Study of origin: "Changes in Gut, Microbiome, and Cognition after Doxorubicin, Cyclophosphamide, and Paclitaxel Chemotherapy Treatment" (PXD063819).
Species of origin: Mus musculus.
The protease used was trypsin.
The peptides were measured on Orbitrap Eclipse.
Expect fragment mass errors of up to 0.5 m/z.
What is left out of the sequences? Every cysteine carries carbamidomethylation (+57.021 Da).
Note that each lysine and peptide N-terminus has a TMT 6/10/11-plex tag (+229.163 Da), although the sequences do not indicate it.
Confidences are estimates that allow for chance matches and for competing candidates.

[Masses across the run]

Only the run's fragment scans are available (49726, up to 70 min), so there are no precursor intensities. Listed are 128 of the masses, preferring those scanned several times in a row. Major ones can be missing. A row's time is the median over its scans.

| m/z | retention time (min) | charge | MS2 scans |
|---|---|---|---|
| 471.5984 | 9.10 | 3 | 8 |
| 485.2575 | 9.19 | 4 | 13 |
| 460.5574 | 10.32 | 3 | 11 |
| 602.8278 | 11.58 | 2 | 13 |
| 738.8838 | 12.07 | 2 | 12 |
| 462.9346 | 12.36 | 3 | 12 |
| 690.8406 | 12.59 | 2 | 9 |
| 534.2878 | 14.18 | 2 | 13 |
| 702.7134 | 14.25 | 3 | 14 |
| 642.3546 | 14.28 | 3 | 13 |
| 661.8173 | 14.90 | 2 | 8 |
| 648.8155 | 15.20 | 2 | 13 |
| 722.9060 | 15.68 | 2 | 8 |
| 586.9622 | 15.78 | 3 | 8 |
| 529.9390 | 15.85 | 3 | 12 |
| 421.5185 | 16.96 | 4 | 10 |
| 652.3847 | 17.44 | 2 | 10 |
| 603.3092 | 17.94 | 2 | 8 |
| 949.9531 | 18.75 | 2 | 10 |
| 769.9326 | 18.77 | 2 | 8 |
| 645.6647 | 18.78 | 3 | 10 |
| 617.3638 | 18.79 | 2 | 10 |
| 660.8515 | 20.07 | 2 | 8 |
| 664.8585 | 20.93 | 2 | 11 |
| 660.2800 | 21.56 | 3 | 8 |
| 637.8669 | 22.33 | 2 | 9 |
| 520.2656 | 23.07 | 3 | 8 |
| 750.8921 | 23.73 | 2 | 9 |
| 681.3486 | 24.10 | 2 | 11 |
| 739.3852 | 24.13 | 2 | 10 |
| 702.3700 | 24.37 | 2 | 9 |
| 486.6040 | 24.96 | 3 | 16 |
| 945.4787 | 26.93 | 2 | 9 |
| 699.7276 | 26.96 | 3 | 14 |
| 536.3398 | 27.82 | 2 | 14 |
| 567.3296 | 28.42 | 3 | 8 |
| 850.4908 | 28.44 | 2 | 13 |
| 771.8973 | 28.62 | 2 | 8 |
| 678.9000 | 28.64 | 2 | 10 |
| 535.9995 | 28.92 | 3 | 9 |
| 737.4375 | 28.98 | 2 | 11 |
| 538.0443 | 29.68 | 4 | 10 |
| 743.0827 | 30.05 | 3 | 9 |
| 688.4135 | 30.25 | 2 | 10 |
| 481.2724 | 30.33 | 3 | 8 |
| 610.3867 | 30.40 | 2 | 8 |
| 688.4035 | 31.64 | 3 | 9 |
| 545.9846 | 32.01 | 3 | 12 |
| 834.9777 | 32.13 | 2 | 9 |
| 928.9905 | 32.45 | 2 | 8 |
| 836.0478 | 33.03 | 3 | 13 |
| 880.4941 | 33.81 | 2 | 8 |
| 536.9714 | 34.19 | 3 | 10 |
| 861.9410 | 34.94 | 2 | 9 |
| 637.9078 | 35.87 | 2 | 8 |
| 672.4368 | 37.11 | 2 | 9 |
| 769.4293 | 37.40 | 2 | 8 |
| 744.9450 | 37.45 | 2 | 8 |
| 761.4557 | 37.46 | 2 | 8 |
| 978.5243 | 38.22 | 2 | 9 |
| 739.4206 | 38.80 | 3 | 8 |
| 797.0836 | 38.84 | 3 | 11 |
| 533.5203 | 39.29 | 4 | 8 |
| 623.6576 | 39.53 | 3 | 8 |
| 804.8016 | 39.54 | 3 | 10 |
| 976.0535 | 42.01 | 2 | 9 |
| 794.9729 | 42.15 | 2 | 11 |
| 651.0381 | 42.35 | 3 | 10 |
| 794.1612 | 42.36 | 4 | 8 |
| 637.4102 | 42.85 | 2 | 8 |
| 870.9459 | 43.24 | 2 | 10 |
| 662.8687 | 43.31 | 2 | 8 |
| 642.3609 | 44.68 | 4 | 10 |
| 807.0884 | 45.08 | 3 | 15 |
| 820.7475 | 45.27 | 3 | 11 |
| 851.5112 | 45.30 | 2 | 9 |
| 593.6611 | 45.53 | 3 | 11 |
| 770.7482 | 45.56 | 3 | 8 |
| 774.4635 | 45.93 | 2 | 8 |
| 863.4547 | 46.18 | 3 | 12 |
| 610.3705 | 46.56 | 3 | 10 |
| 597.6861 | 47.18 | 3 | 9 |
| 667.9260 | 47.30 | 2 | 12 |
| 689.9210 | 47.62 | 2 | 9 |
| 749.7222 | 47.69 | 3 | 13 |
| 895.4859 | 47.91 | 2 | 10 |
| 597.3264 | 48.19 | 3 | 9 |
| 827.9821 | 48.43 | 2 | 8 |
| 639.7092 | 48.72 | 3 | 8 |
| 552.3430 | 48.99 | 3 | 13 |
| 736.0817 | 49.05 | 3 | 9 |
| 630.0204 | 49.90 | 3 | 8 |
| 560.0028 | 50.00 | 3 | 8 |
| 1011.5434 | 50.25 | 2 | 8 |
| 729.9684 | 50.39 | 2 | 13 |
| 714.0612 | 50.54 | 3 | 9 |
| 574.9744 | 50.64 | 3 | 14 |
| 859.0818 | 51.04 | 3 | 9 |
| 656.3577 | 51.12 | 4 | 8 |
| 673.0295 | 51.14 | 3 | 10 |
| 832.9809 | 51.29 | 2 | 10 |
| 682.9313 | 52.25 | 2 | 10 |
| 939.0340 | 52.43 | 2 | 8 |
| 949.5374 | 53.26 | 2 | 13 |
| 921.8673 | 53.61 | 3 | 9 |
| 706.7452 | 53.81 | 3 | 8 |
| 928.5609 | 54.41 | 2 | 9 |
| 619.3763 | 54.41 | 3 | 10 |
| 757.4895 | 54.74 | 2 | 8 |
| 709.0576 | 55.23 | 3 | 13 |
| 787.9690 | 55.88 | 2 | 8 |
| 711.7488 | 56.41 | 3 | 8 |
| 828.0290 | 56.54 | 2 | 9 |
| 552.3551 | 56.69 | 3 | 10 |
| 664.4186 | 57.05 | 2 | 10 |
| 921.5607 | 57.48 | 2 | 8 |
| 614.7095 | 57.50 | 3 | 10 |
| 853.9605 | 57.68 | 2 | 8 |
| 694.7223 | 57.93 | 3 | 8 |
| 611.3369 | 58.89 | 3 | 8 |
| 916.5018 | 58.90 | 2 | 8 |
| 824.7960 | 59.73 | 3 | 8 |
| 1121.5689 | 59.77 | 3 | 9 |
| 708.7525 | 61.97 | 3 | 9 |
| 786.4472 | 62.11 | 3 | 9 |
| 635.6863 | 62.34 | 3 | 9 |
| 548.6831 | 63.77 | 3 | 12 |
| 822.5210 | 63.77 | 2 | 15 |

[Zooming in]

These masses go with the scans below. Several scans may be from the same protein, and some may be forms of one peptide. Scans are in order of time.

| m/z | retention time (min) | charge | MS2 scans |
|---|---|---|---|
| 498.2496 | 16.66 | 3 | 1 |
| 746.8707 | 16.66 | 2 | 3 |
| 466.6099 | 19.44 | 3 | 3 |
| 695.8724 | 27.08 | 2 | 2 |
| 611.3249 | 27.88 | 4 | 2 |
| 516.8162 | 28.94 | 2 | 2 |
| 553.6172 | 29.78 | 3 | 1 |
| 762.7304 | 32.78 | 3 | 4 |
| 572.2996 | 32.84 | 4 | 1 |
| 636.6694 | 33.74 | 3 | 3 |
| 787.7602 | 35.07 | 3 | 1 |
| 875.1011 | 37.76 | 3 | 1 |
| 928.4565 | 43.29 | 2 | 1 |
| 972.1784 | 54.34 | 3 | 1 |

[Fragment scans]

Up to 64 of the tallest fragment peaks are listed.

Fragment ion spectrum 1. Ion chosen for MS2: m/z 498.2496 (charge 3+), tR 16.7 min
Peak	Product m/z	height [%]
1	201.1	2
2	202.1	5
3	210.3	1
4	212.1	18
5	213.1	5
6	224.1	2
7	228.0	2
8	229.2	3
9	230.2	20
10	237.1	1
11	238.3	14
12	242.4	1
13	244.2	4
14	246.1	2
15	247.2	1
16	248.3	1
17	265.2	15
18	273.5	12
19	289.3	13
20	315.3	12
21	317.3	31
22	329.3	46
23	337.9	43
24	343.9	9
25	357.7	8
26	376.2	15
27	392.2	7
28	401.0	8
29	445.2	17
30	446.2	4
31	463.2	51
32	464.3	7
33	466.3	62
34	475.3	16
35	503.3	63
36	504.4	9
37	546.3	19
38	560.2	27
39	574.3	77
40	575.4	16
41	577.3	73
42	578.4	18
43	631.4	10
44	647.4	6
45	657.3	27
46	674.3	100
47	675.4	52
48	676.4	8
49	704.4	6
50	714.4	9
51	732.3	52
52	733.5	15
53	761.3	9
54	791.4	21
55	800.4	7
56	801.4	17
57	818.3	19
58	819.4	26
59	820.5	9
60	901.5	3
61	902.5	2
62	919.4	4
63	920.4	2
Annotation: y3 (376.2); y4 (463.2); y5 (577.3); y6 (674.3); y6++ (337.9); y7 (761.3); y8 (818.3); y9 (919.4); b1 (317.3); b2 (503.3); b3 (574.3); b5 (732.3); b6 (819.4); y4-H2O (445.2); y5-NH3 (560.2); y8-H2O (800.4); b5-H2O (714.4); a2 (475.3); a3 (546.3); a4 (647.4); a5 (704.4); y6-NH3 or b4-H2O (657.3); b6-H2O or y8-NH3 (801.4); y4 iso1 (464.3); b2 iso1 (504.4); b3 iso1 (575.4); y5 iso1 (578.4); b5 iso1 (733.5); b6 iso1 (820.5); y9 iso1 (920.4)
Interpretation: SWATGSPNSSNR
Confidence in the match: firm
From: Lithostathine-1 (Reg1, P43137)

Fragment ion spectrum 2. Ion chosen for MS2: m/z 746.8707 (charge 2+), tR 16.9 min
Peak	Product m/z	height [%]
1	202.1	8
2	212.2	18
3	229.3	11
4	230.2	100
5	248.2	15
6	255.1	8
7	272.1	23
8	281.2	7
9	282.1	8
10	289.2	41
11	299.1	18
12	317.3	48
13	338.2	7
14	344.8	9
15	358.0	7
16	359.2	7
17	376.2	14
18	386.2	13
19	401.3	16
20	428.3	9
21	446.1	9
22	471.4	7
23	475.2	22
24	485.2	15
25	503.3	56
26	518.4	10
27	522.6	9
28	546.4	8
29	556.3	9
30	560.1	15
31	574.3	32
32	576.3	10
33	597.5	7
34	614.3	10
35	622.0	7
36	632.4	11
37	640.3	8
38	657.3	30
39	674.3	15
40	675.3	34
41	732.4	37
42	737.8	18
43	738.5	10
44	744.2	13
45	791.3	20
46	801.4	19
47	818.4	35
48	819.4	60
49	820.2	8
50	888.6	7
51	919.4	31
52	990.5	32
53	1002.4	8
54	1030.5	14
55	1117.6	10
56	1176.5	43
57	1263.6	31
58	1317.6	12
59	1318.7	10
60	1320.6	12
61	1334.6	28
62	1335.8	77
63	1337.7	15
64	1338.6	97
The same neutral mass as scan 1, at another charge and at about the same time. Recurring here: that scan's b2, b3, b5, b6, y3, y6, y8 and y9.
Annotation: y3 (376.2); y6 (674.3); y8 (818.4); y9 (919.4); y10 (990.5); y11 (1176.5); b1 (317.3); b2 (503.3); b3 (574.3); b4 (675.3); b5 (732.4); b6 (819.4); b8 (1030.5); b9 (1117.6); y2-NH3 (272.1); y3-NH3 (359.2); b2-H2O (485.2); b3-H2O (556.3); b6-H2O (801.4); a2 (475.2); a3 (546.4); a8 (1002.4); y2 or a1 (289.2); b4-H2O or y6-NH3 (657.3); precursor-H2O++ (737.8)
Interpretation: SWATGSPNSSNR
Confidence in the match: firm
From: Lithostathine-1 (Reg1, P43137)

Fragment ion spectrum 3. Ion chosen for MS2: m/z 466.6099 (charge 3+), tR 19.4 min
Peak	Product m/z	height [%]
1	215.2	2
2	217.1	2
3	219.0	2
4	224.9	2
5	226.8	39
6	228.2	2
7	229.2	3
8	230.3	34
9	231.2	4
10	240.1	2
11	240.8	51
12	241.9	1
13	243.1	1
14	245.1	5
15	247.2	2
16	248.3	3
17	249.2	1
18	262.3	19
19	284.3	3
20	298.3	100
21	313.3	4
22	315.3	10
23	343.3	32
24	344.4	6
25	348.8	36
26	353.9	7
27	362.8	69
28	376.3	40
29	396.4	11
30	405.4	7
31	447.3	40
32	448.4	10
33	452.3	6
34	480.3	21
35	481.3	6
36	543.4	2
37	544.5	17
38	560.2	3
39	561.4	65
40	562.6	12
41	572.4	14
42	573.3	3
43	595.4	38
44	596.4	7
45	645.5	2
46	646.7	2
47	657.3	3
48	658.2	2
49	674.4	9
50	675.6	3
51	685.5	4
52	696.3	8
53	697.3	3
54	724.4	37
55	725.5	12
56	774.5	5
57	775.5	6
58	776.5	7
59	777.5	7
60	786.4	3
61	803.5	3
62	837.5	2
Annotation: y1 (376.3); y2 (447.3); y3 (561.4); y4 (674.4); y5 (803.5); b1 (343.3); b2 (480.3); b2++ (240.8); b3 (595.4); b3++ (298.3); b4 (724.4); b4++ (362.8); b5 (837.5); y5-NH3 (786.4); a1 (315.3); a2 (452.3); y2 iso1 (448.4); b2 iso1 (481.3); y3 iso1 (562.6); b3 iso1 (596.4); y4 iso1 (675.6); b4 iso1 (725.5)
Interpretation: LHDEINAK
Confidence in the match: firm
From: Golgb1 protein (Golgb1, B2RWW2)

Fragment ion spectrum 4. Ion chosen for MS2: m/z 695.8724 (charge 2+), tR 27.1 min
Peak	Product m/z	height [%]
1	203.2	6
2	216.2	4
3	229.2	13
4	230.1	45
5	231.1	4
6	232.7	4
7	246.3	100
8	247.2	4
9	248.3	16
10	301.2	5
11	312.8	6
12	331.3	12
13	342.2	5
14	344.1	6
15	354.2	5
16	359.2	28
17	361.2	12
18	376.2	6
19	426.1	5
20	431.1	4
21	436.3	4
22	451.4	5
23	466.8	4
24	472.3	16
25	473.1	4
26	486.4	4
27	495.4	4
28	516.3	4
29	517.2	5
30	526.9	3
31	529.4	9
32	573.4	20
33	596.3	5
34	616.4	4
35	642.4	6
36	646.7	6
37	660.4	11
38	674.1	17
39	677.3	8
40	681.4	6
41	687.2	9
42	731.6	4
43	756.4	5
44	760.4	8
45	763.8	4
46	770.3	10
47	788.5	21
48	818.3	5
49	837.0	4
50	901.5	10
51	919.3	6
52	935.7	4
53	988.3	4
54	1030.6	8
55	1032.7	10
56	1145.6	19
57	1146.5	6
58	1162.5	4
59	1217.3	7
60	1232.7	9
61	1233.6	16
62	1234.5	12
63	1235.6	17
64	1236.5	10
Annotation: y2 (246.3); y3 (361.2); y9 (1032.7); b1 (359.2); b2 (472.3); b3 (573.4); b4 (660.4); b5 (788.5); b7 (1030.6); b8 (1145.6); y2-NH3 (229.2); y3-NH3 (344.1); b4-H2O (642.4); a1 (331.3); b6 or y8-H2O (901.5); precursor-H2O++ (687.2); b8 iso1 (1146.5)
Interpretation: ELTSQLEDAR
Confidence in the match: firm
From: Golgb1 protein (Golgb1, B2RWW2)

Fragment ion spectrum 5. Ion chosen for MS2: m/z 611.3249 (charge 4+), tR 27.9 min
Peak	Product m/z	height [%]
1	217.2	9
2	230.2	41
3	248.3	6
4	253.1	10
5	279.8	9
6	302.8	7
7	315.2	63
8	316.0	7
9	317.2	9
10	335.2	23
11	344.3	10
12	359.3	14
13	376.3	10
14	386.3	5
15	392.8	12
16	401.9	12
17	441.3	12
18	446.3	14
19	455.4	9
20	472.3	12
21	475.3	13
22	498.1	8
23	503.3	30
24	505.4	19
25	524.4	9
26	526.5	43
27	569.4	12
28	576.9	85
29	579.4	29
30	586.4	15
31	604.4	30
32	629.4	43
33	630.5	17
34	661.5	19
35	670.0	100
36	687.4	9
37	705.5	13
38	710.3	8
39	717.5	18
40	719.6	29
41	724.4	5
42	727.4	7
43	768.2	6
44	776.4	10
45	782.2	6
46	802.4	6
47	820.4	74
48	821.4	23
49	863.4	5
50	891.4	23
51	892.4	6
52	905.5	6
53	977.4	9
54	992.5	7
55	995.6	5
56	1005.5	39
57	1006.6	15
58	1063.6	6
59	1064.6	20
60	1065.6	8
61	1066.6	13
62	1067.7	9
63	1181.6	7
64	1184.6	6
Annotation: y3 (629.4); y3++ (315.2); y6++ (498.1); y7++ (526.5); y8++ (576.9); y9++ (670.0); y10++ (719.6); y11++ (776.4); b1 (359.3); b2 (446.3); b3 (503.3); b4 (604.4); b4++ (302.8); b5 (705.5); b6 (820.4); b7 (891.4); b8 (1005.5); y4-NH3 (727.4); b4-H2O (586.4); b6-H2O (802.4); a3 (475.3); b5-H2O or b11-H2O++ (687.4); y3 iso1 (630.5); b6 iso1 (821.4); b7 iso1 (892.4); b8 iso1 (1006.6)
Interpretation: ESGTTDANVWTGLHDPKR
Confidence in the match: firm
From: Lithostathine-1 (Reg1, P43137)

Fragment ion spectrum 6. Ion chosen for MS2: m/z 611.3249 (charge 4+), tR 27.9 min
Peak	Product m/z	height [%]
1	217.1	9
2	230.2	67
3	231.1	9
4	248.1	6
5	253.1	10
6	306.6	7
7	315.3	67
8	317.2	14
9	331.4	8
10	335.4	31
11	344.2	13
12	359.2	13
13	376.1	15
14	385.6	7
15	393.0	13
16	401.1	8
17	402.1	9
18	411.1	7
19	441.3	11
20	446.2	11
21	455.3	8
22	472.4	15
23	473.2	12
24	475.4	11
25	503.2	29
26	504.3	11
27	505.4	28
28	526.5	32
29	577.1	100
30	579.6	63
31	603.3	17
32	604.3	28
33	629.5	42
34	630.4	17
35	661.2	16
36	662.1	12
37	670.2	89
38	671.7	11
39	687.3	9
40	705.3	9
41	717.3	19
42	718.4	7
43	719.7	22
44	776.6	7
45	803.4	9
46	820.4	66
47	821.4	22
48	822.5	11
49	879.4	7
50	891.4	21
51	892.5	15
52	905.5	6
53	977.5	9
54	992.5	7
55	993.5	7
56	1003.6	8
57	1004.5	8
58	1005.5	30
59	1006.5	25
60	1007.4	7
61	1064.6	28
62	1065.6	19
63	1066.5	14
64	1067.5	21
Same precursor as scan 5 and at about the same time. Recurring here: scan 5's b8, y3, y3++, y7++, y8++, y9++, y10++ and y11++.
Annotation: y3 (629.5); y3++ (315.3); y7++ (526.5); y8++ (577.1); y9++ (670.2); y10++ (719.7); y11++ (776.6); b1 (359.2); b2 (446.2); b3 (503.2); b4 (604.3); b5 (705.3); b6 (820.4); b7 (891.4); b8 (1005.5); a1 (331.4); a3 (475.4); b5-H2O or b11-H2O++ (687.3); y6-NH3 or a8 (977.5); b3 iso1 (504.3); y3 iso1 (630.4); b6 iso1 (821.4); b7 iso1 (892.5); b8 iso1 (1006.5)
Interpretation: ESGTTDANVWTGLHDPKR
Confidence in the match: firm
From: Lithostathine-1 (Reg1, P43137)

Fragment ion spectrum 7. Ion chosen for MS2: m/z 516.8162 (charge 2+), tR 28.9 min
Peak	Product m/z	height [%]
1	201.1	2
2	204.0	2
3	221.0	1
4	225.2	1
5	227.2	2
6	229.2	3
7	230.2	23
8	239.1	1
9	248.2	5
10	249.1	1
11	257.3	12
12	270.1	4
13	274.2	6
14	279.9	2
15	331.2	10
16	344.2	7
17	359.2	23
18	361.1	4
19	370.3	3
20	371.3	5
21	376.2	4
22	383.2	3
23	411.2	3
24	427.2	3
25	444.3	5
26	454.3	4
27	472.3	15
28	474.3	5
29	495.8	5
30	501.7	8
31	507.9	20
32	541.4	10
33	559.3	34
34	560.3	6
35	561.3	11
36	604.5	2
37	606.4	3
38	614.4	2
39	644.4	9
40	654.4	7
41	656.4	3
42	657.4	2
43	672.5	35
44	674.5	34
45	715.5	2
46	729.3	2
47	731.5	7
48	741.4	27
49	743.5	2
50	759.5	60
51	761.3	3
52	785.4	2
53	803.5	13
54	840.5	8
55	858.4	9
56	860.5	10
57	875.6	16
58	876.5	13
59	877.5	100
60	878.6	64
Annotation: y2 (274.2); y3 (361.1); y4 (474.3); y5 (561.3); y6 (674.5); b1 (359.2); b2 (472.3); b3 (559.3); b4 (672.5); b5 (759.5); b6 (858.4); y2-NH3 (257.3); y3-NH3 (344.2); y6-H2O (656.4); b2-H2O (454.3); b3-H2O (541.4); b4-H2O (654.4); b5-H2O (741.4); b6-H2O (840.5); a1 (331.2); a2 (444.3); a4 (644.4); a5 (731.5); precursor-H2O++ (507.9); b3 iso1 (560.3)
Interpretation: ELSLSVR
Confidence in the match: firm
From: Sulfide:quinone oxidoreductase, mitochondrial (Sqor, Q9R112)

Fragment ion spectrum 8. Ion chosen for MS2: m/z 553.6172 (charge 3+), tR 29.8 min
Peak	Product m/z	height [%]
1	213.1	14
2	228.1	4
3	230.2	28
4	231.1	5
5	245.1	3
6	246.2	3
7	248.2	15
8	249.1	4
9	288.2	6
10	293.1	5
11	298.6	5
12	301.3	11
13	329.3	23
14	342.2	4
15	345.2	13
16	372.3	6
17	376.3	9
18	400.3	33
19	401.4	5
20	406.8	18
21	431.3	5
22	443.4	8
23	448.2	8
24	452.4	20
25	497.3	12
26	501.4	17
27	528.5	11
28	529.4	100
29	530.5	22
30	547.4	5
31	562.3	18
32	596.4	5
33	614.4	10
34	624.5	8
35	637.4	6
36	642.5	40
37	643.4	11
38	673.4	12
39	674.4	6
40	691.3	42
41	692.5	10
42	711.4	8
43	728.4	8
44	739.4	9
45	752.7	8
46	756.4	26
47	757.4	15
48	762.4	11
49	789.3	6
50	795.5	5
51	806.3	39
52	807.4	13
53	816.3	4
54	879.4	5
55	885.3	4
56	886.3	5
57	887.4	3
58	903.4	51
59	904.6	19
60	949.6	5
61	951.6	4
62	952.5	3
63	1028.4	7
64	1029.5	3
Annotation: y2 (288.2); y3 (448.2); y4 (562.3); y5 (691.3); y6 (806.3); y7 (903.4); y7++ (452.4); b1 (329.3); b2 (400.3); b3 (529.4); b4 (642.5); b5 (756.4); y3-NH3 (431.3); y5-H2O (673.4); y7-H2O++ (443.4); b5-NH3 (739.4); b7-NH3 (951.6); a1 (301.3); a2 (372.3); a3 (501.4); a4 (614.4); a5 (728.4); b2 iso1 (401.4); b3 iso1 (530.5); b4 iso1 (643.4); y5 iso1 (692.5); b5 iso1 (757.4); y6 iso1 (807.4); y7 iso1 (904.6); b7-NH3 iso1 (952.5)
Interpretation: VAELNPDENCIR
Confidence in the match: firm
From: Sulfide:quinone oxidoreductase, mitochondrial (Sqor, Q9R112)

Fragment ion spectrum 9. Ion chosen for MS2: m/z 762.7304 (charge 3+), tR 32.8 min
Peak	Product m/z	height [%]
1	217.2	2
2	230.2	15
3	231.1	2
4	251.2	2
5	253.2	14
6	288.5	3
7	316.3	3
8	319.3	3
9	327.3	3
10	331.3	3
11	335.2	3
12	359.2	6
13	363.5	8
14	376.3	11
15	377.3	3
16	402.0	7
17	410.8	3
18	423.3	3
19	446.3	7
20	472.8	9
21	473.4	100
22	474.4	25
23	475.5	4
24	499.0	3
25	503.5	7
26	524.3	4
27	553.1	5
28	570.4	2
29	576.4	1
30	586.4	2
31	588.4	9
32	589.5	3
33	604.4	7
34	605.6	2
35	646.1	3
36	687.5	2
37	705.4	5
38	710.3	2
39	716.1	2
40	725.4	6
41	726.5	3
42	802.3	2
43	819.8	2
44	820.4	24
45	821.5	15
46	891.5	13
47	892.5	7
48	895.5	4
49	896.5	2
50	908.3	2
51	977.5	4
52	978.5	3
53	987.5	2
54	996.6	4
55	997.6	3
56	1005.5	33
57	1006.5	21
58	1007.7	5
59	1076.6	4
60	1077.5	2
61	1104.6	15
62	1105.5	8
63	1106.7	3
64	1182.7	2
Against scan 5, this peptide measures about 156.10 Da lighter. The peaks in common include scan 5's b1, b2, b4, b5, b6, b7 and b8. Shifted by that mass: that scan's y3 to 473.4 (y2 here).
Annotation: y1 (376.3); y2 (473.4); y3 (588.4); y4 (725.4); y4++ (363.5); y6 (895.5); y7 (996.6); y8 (1182.7); b1 (359.2); b2 (446.3); b4 (604.4); b5 (705.4); b6 (820.4); b7 (891.5); b8 (1005.5); b9 (1104.6); b10++ (646.1); a1 (331.3); y1 iso1 (377.3); y2 iso1 (474.4); y3 iso1 (589.5); y4 iso1 (726.5); y6 iso1 (896.5); y7 iso1 (997.6); b8 iso1 (1006.5); b9 iso1 (1105.5)
Interpretation: ESGTTDANVWTGLHDPK
Confidence in the match: firm
From: Lithostathine-1 (Reg1, P43137)

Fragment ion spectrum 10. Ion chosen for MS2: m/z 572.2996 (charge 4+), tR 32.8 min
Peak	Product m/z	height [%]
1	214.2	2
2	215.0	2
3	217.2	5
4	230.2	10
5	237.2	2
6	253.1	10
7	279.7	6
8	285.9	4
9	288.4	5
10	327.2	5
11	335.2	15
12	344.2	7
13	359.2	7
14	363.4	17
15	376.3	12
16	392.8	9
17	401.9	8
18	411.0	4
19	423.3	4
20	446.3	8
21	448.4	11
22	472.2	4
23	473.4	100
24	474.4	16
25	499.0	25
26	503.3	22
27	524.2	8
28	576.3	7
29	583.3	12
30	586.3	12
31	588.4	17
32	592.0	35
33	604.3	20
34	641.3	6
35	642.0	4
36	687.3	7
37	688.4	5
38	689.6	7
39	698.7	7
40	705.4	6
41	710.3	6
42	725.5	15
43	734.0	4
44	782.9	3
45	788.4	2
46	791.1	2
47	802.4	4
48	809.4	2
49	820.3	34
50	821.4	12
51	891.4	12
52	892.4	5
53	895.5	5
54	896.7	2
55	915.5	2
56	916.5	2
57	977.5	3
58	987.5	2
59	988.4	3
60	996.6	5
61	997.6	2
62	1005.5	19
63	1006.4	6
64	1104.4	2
The same neutral mass as scan 9, in a different charge state and at about the same time. Recurring here: that scan's b9, y1, y2, y3, y4, y4++, y6 and y7.
Annotation: y1 (376.3); y2 (473.4); y3 (588.4); y4 (725.5); y4++ (363.4); y6 (895.5); y6++ (448.4); y7 (996.6); y7++ (499.0); y8++ (592.0); y9++ (641.3); y11++ (734.0); b1 (359.2); b2 (446.3); b3 (503.3); b4 (604.3); b5 (705.4); b6 (820.3); b7 (891.4); b8 (1005.5); b9 (1104.4); b4-H2O (586.3); b6-H2O (802.4); b8-H2O (987.5); b8-NH3 (988.4); a4 (576.3); y2 iso1 (474.4); b6 iso1 (821.4); y6 iso1 (896.7); y7 iso1 (997.6); b8 iso1 (1006.4)
Interpretation: ESGTTDANVWTGLHDPK
Confidence in the match: firm
From: Lithostathine-1 (Reg1, P43137)

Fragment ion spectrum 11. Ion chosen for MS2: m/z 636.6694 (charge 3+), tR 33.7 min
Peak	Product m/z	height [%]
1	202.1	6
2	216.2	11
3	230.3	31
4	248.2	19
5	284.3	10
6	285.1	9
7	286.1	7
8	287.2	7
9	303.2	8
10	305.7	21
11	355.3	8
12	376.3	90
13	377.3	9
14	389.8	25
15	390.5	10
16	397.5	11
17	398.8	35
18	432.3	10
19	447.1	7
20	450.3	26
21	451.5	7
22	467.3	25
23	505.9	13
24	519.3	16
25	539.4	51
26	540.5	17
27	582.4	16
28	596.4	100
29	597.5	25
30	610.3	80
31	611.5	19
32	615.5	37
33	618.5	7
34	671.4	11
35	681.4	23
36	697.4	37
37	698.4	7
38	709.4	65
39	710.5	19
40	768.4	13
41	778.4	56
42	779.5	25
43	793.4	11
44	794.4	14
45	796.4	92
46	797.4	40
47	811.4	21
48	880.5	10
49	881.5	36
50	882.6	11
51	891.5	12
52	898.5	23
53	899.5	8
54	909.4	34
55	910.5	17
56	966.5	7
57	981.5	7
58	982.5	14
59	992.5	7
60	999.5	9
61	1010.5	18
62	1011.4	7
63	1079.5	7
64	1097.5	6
Annotation: y1 (376.3); y2 (539.4); y3 (596.4); y4 (697.4); y5 (811.4); y6 (898.5); y7 (999.5); b2 (450.3); b3 (610.3); b3++ (305.7); b4 (709.4); b4++ (355.3); b5 (796.4); b5++ (398.8); b6 (909.4); b7 (1010.5); b7++ (505.9); b8 (1097.5); y5-H2O (793.4); y6-H2O (880.5); y7-H2O (981.5); b2-H2O (432.3); b5-H2O (778.4); b6-H2O (891.5); b7-H2O (992.5); b8-H2O (1079.5); a3 (582.4); a4 (681.4); a5 (768.4); y1 iso1 (377.3); b2 iso1 (451.5); y2 iso1 (540.5); y3 iso1 (597.5); b3 iso1 (611.5); y4 iso1 (698.4); b4 iso1 (710.5); b5-H2O iso1 (779.5); b5 iso1 (797.4); y6 iso1 (899.5); b6 iso1 (910.5); b7 iso1 (1011.4)
Interpretation: GYCVSLTSNTGYK
Confidence in the match: firm
From: Lithostathine-1 (Reg1, P43137)

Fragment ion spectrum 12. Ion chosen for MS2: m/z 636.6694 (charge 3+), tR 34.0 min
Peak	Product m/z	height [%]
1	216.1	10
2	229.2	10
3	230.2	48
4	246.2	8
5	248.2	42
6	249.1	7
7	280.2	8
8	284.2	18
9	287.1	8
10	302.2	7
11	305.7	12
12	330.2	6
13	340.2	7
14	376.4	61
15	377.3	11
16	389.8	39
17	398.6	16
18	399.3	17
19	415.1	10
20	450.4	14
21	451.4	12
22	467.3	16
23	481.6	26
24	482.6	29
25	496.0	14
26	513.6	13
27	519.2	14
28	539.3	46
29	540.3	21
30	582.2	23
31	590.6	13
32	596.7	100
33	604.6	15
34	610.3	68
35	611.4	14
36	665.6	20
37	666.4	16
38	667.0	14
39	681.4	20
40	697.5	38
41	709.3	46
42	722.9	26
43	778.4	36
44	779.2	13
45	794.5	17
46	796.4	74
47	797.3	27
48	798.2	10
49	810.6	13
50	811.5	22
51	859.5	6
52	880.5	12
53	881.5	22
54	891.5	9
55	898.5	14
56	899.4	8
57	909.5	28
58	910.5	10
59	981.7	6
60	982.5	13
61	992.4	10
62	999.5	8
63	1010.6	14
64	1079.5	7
Same precursor as scan 11 and at about the same time. The peaks in common include that scan's b6, b7, y1, y2, y4, y5, y6 and y7.
Annotation: y1 (376.4); y2 (539.3); y4 (697.5); y5 (811.5); y6 (898.5); y7 (999.5); b1 (287.1); b3 (610.3); b4 (709.3); b5 (796.4); b6 (909.5); b7 (1010.6); y6-H2O (880.5); y7-H2O (981.7); b5-H2O (778.4); b8-H2O (1079.5); a3 (582.2); a4 (681.4); y6-NH3 or a6 (881.5); y7-NH3 or a7 (982.5); y1 iso1 (377.3); y2 iso1 (540.3); b3 iso1 (611.4); b5-H2O iso1 (779.2); b5 iso1 (797.3); y6 iso1 (899.4); b6 iso1 (910.5)
Interpretation: GYCVSLTSNTGYK
Confidence in the match: firm
From: Lithostathine-1 (Reg1, P43137)

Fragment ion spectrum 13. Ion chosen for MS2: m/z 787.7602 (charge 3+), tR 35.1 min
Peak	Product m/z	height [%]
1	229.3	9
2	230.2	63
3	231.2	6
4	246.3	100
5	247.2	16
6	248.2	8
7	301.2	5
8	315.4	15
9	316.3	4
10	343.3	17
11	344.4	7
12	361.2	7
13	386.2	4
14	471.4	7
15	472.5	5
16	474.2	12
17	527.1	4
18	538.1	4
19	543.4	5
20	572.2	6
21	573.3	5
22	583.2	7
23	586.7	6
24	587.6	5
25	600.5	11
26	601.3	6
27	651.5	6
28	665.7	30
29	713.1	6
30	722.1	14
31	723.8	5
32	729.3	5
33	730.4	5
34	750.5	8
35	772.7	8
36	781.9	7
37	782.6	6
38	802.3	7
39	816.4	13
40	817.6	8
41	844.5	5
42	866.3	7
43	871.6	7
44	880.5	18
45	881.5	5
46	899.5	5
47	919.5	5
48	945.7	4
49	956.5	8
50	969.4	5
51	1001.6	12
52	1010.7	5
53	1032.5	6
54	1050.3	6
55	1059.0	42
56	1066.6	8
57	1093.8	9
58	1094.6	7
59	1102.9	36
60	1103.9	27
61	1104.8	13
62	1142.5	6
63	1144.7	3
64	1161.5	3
Annotation: y2 (246.3); y3 (361.2); y8 (919.5); y10 (1161.5); b2 (471.4); b3 (600.5); b7++ (665.7); b8++ (722.1); b9++ (772.7); b10++ (816.4); b11++ (880.5); b14++ (1059.0); y2-NH3 (229.3); a1 (315.4); b1 or y3-H2O (343.3)
Interpretation: LQEENKELTSQLEDAR
Confidence in the match: firm
From: Golgb1 protein (Golgb1, B2RWW2)

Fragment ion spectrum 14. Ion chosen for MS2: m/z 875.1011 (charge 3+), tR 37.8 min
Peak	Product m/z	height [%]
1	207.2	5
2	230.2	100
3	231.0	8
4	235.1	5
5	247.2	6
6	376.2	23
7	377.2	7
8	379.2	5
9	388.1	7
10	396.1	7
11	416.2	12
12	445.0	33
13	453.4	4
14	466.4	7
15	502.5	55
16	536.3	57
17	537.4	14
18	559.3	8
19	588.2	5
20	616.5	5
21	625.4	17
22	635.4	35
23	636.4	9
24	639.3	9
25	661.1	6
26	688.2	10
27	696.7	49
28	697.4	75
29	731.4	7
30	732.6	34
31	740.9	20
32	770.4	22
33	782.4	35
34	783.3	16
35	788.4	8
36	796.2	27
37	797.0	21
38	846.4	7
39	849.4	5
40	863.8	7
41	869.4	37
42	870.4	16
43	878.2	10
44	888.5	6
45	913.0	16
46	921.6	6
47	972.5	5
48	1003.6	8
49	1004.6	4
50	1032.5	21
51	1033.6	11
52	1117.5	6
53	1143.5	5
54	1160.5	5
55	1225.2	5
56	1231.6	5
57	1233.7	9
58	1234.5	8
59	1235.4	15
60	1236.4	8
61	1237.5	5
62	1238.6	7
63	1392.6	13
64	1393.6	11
Annotation: y1 (376.2); y2 (536.3); y3 (635.4); y4 (782.4); y5 (869.4); y6 (1032.5); y7 (1160.5); y8 (1231.6); y8++ (616.5); b1 (416.2); b3 (888.5); b3++ (445.0); b4 (1003.6); b4++ (502.5); b5 (1117.5); b5++ (559.3); b6++ (639.3); b7 (1392.6); b7++ (696.7); b8++ (732.6); b9++ (796.2); b10++ (878.2); b11++ (921.6); y1 iso1 (377.2); y2 iso1 (537.4); y3 iso1 (636.4); y4 iso1 (783.3); y5 iso1 (870.4); b4 iso1 (1004.6); y6 iso1 (1033.6); b7 iso1 (1393.6)
Interpretation: WKDDNCDAQYSFVCK
Confidence in the match: firm
From: Lithostathine-1 (Reg1, P43137)

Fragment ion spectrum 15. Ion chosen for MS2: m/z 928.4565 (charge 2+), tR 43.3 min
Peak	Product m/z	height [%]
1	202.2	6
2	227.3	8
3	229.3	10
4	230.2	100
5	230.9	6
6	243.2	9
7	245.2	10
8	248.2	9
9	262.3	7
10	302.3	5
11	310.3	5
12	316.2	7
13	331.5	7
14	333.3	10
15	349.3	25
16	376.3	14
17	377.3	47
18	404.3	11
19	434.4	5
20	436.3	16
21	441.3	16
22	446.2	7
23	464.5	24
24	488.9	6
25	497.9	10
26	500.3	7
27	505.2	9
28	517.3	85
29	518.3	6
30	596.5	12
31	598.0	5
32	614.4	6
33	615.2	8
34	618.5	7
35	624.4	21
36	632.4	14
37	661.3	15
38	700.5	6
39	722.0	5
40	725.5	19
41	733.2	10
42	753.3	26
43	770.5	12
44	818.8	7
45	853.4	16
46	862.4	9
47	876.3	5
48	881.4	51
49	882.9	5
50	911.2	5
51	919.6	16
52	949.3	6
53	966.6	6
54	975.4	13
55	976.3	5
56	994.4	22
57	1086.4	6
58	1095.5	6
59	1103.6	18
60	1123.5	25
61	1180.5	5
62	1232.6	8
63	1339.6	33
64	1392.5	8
Annotation: y2 (262.3); y3 (333.3); y4 (404.3); y5 (517.3); y6 (632.4); y8 (862.4); y9 (975.4); y10 (1103.6); y11 (1232.6); y12 (1392.5); b1 (377.3); b3 (624.4); b4 (753.3); b5 (881.4); b6 (994.4); b7 (1123.5); b9 (1339.6); y2-NH3 (245.2); y3-NH3 (316.2); y5-NH3 (500.3); y6-H2O (614.4); b2-H2O (446.2); a1 (349.3); a2 (436.3); a5 (853.4); a6 (966.6); a7 (1095.5); precursor-H2O++ (919.6); y5 iso1 (518.3); y9 iso1 (976.3)
Interpretation: FSCEQLETDLAASR
Confidence in the match: firm
From: Golgb1 protein (Golgb1, B2RWW2)

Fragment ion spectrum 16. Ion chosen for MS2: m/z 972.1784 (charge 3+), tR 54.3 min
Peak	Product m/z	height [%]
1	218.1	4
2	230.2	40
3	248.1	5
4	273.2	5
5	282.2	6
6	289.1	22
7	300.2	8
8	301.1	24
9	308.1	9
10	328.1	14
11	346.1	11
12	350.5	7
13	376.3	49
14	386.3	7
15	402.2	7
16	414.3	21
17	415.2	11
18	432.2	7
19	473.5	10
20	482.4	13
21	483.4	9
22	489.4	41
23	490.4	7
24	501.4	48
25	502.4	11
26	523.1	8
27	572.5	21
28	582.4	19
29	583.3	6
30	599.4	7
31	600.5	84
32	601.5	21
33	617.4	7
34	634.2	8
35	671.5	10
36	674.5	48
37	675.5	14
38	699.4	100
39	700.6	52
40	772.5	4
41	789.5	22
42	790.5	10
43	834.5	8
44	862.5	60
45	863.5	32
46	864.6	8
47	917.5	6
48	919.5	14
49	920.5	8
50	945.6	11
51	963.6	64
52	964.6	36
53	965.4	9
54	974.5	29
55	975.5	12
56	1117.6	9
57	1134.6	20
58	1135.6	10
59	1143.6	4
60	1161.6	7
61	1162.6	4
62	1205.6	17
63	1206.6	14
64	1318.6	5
Annotation: y1 (376.3); y2 (489.4); y3 (617.4); y4 (674.5); y5 (789.5); y6 (917.5); y7 (974.5); y8 (1134.6); y9 (1205.6); y10 (1318.6); b1 (301.1); b2 (414.3); b3 (501.4); b4 (600.5); b5 (699.4); b6 (862.5); b7 (963.6); b7++ (482.4); b9 (1161.6); y3-H2O (599.4); y5-NH3 (772.5); y8-NH3 (1117.6); b4-H2O (582.4); b7-H2O (945.6); b9-H2O (1143.6); a1 (273.2); a2 (386.3); a6 (834.5); y2 iso1 (490.4); b3 iso1 (502.4); b4-H2O iso1 (583.3); b4 iso1 (601.5); y4 iso1 (675.5); b5 iso1 (700.6); y5 iso1 (790.5); b6 iso1 (863.5); b7 iso1 (964.6); y7 iso1 (975.5); y8 iso1 (1135.6); b9 iso1 (1162.6); y9 iso1 (1206.6)
Interpretation: ALSVVYTPTFCQLACGQDGQLK
Confidence in the match: firm
From: Ribonucleoprotein PTB-binding 1 (Raver1, Q9CW46)

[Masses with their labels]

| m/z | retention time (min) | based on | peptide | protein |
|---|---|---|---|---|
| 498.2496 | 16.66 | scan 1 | SWATGSPNSSNR | Reg1 |
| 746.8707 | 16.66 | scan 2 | SWATGSPNSSNR | Reg1 |
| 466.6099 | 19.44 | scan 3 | LHDEINAK | Golgb1 |
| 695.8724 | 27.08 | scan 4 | ELTSQLEDAR | Golgb1 |
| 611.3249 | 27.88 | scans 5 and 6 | ESGTTDANVWTGLHDPKR | Reg1 |
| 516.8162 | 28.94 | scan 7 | ELSLSVR | Sqor |
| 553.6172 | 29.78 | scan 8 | VAELNPDENCIR | Sqor |
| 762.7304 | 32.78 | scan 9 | ESGTTDANVWTGLHDPK | Reg1 |
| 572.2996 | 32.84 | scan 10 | ESGTTDANVWTGLHDPK | Reg1 |
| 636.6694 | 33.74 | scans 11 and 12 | GYCVSLTSNTGYK | Reg1 |
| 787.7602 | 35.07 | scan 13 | LQEENKELTSQLEDAR | Golgb1 |
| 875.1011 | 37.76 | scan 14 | WKDDNCDAQYSFVCK | Reg1 |
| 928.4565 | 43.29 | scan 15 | FSCEQLETDLAASR | Golgb1 |
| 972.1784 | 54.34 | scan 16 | ALSVVYTPTFCQLACGQDGQLK | Raver1 |

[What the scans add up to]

- Scans 1, 2, 5, 6, 9, 10, 11, 12 and 14: 5 peptides of Lithostathine-1 (Reg1, P43137). These scans cover residues 89-106, 122-146 and 148-162 of its 165 residues.
- Scans 3, 4, 13 and 15: 4 peptides of Golgb1 protein (Golgb1, B2RWW2). These scans cover residues 2270-2285, 2342-2355 and 2361-2368 of its 3238 residues.
- Scans 7 and 8: 2 peptides of Sulfide:quinone oxidoreductase, mitochondrial (Sqor, Q9R112). These scans cover residues 95-101 and 118-129 of its 450 residues.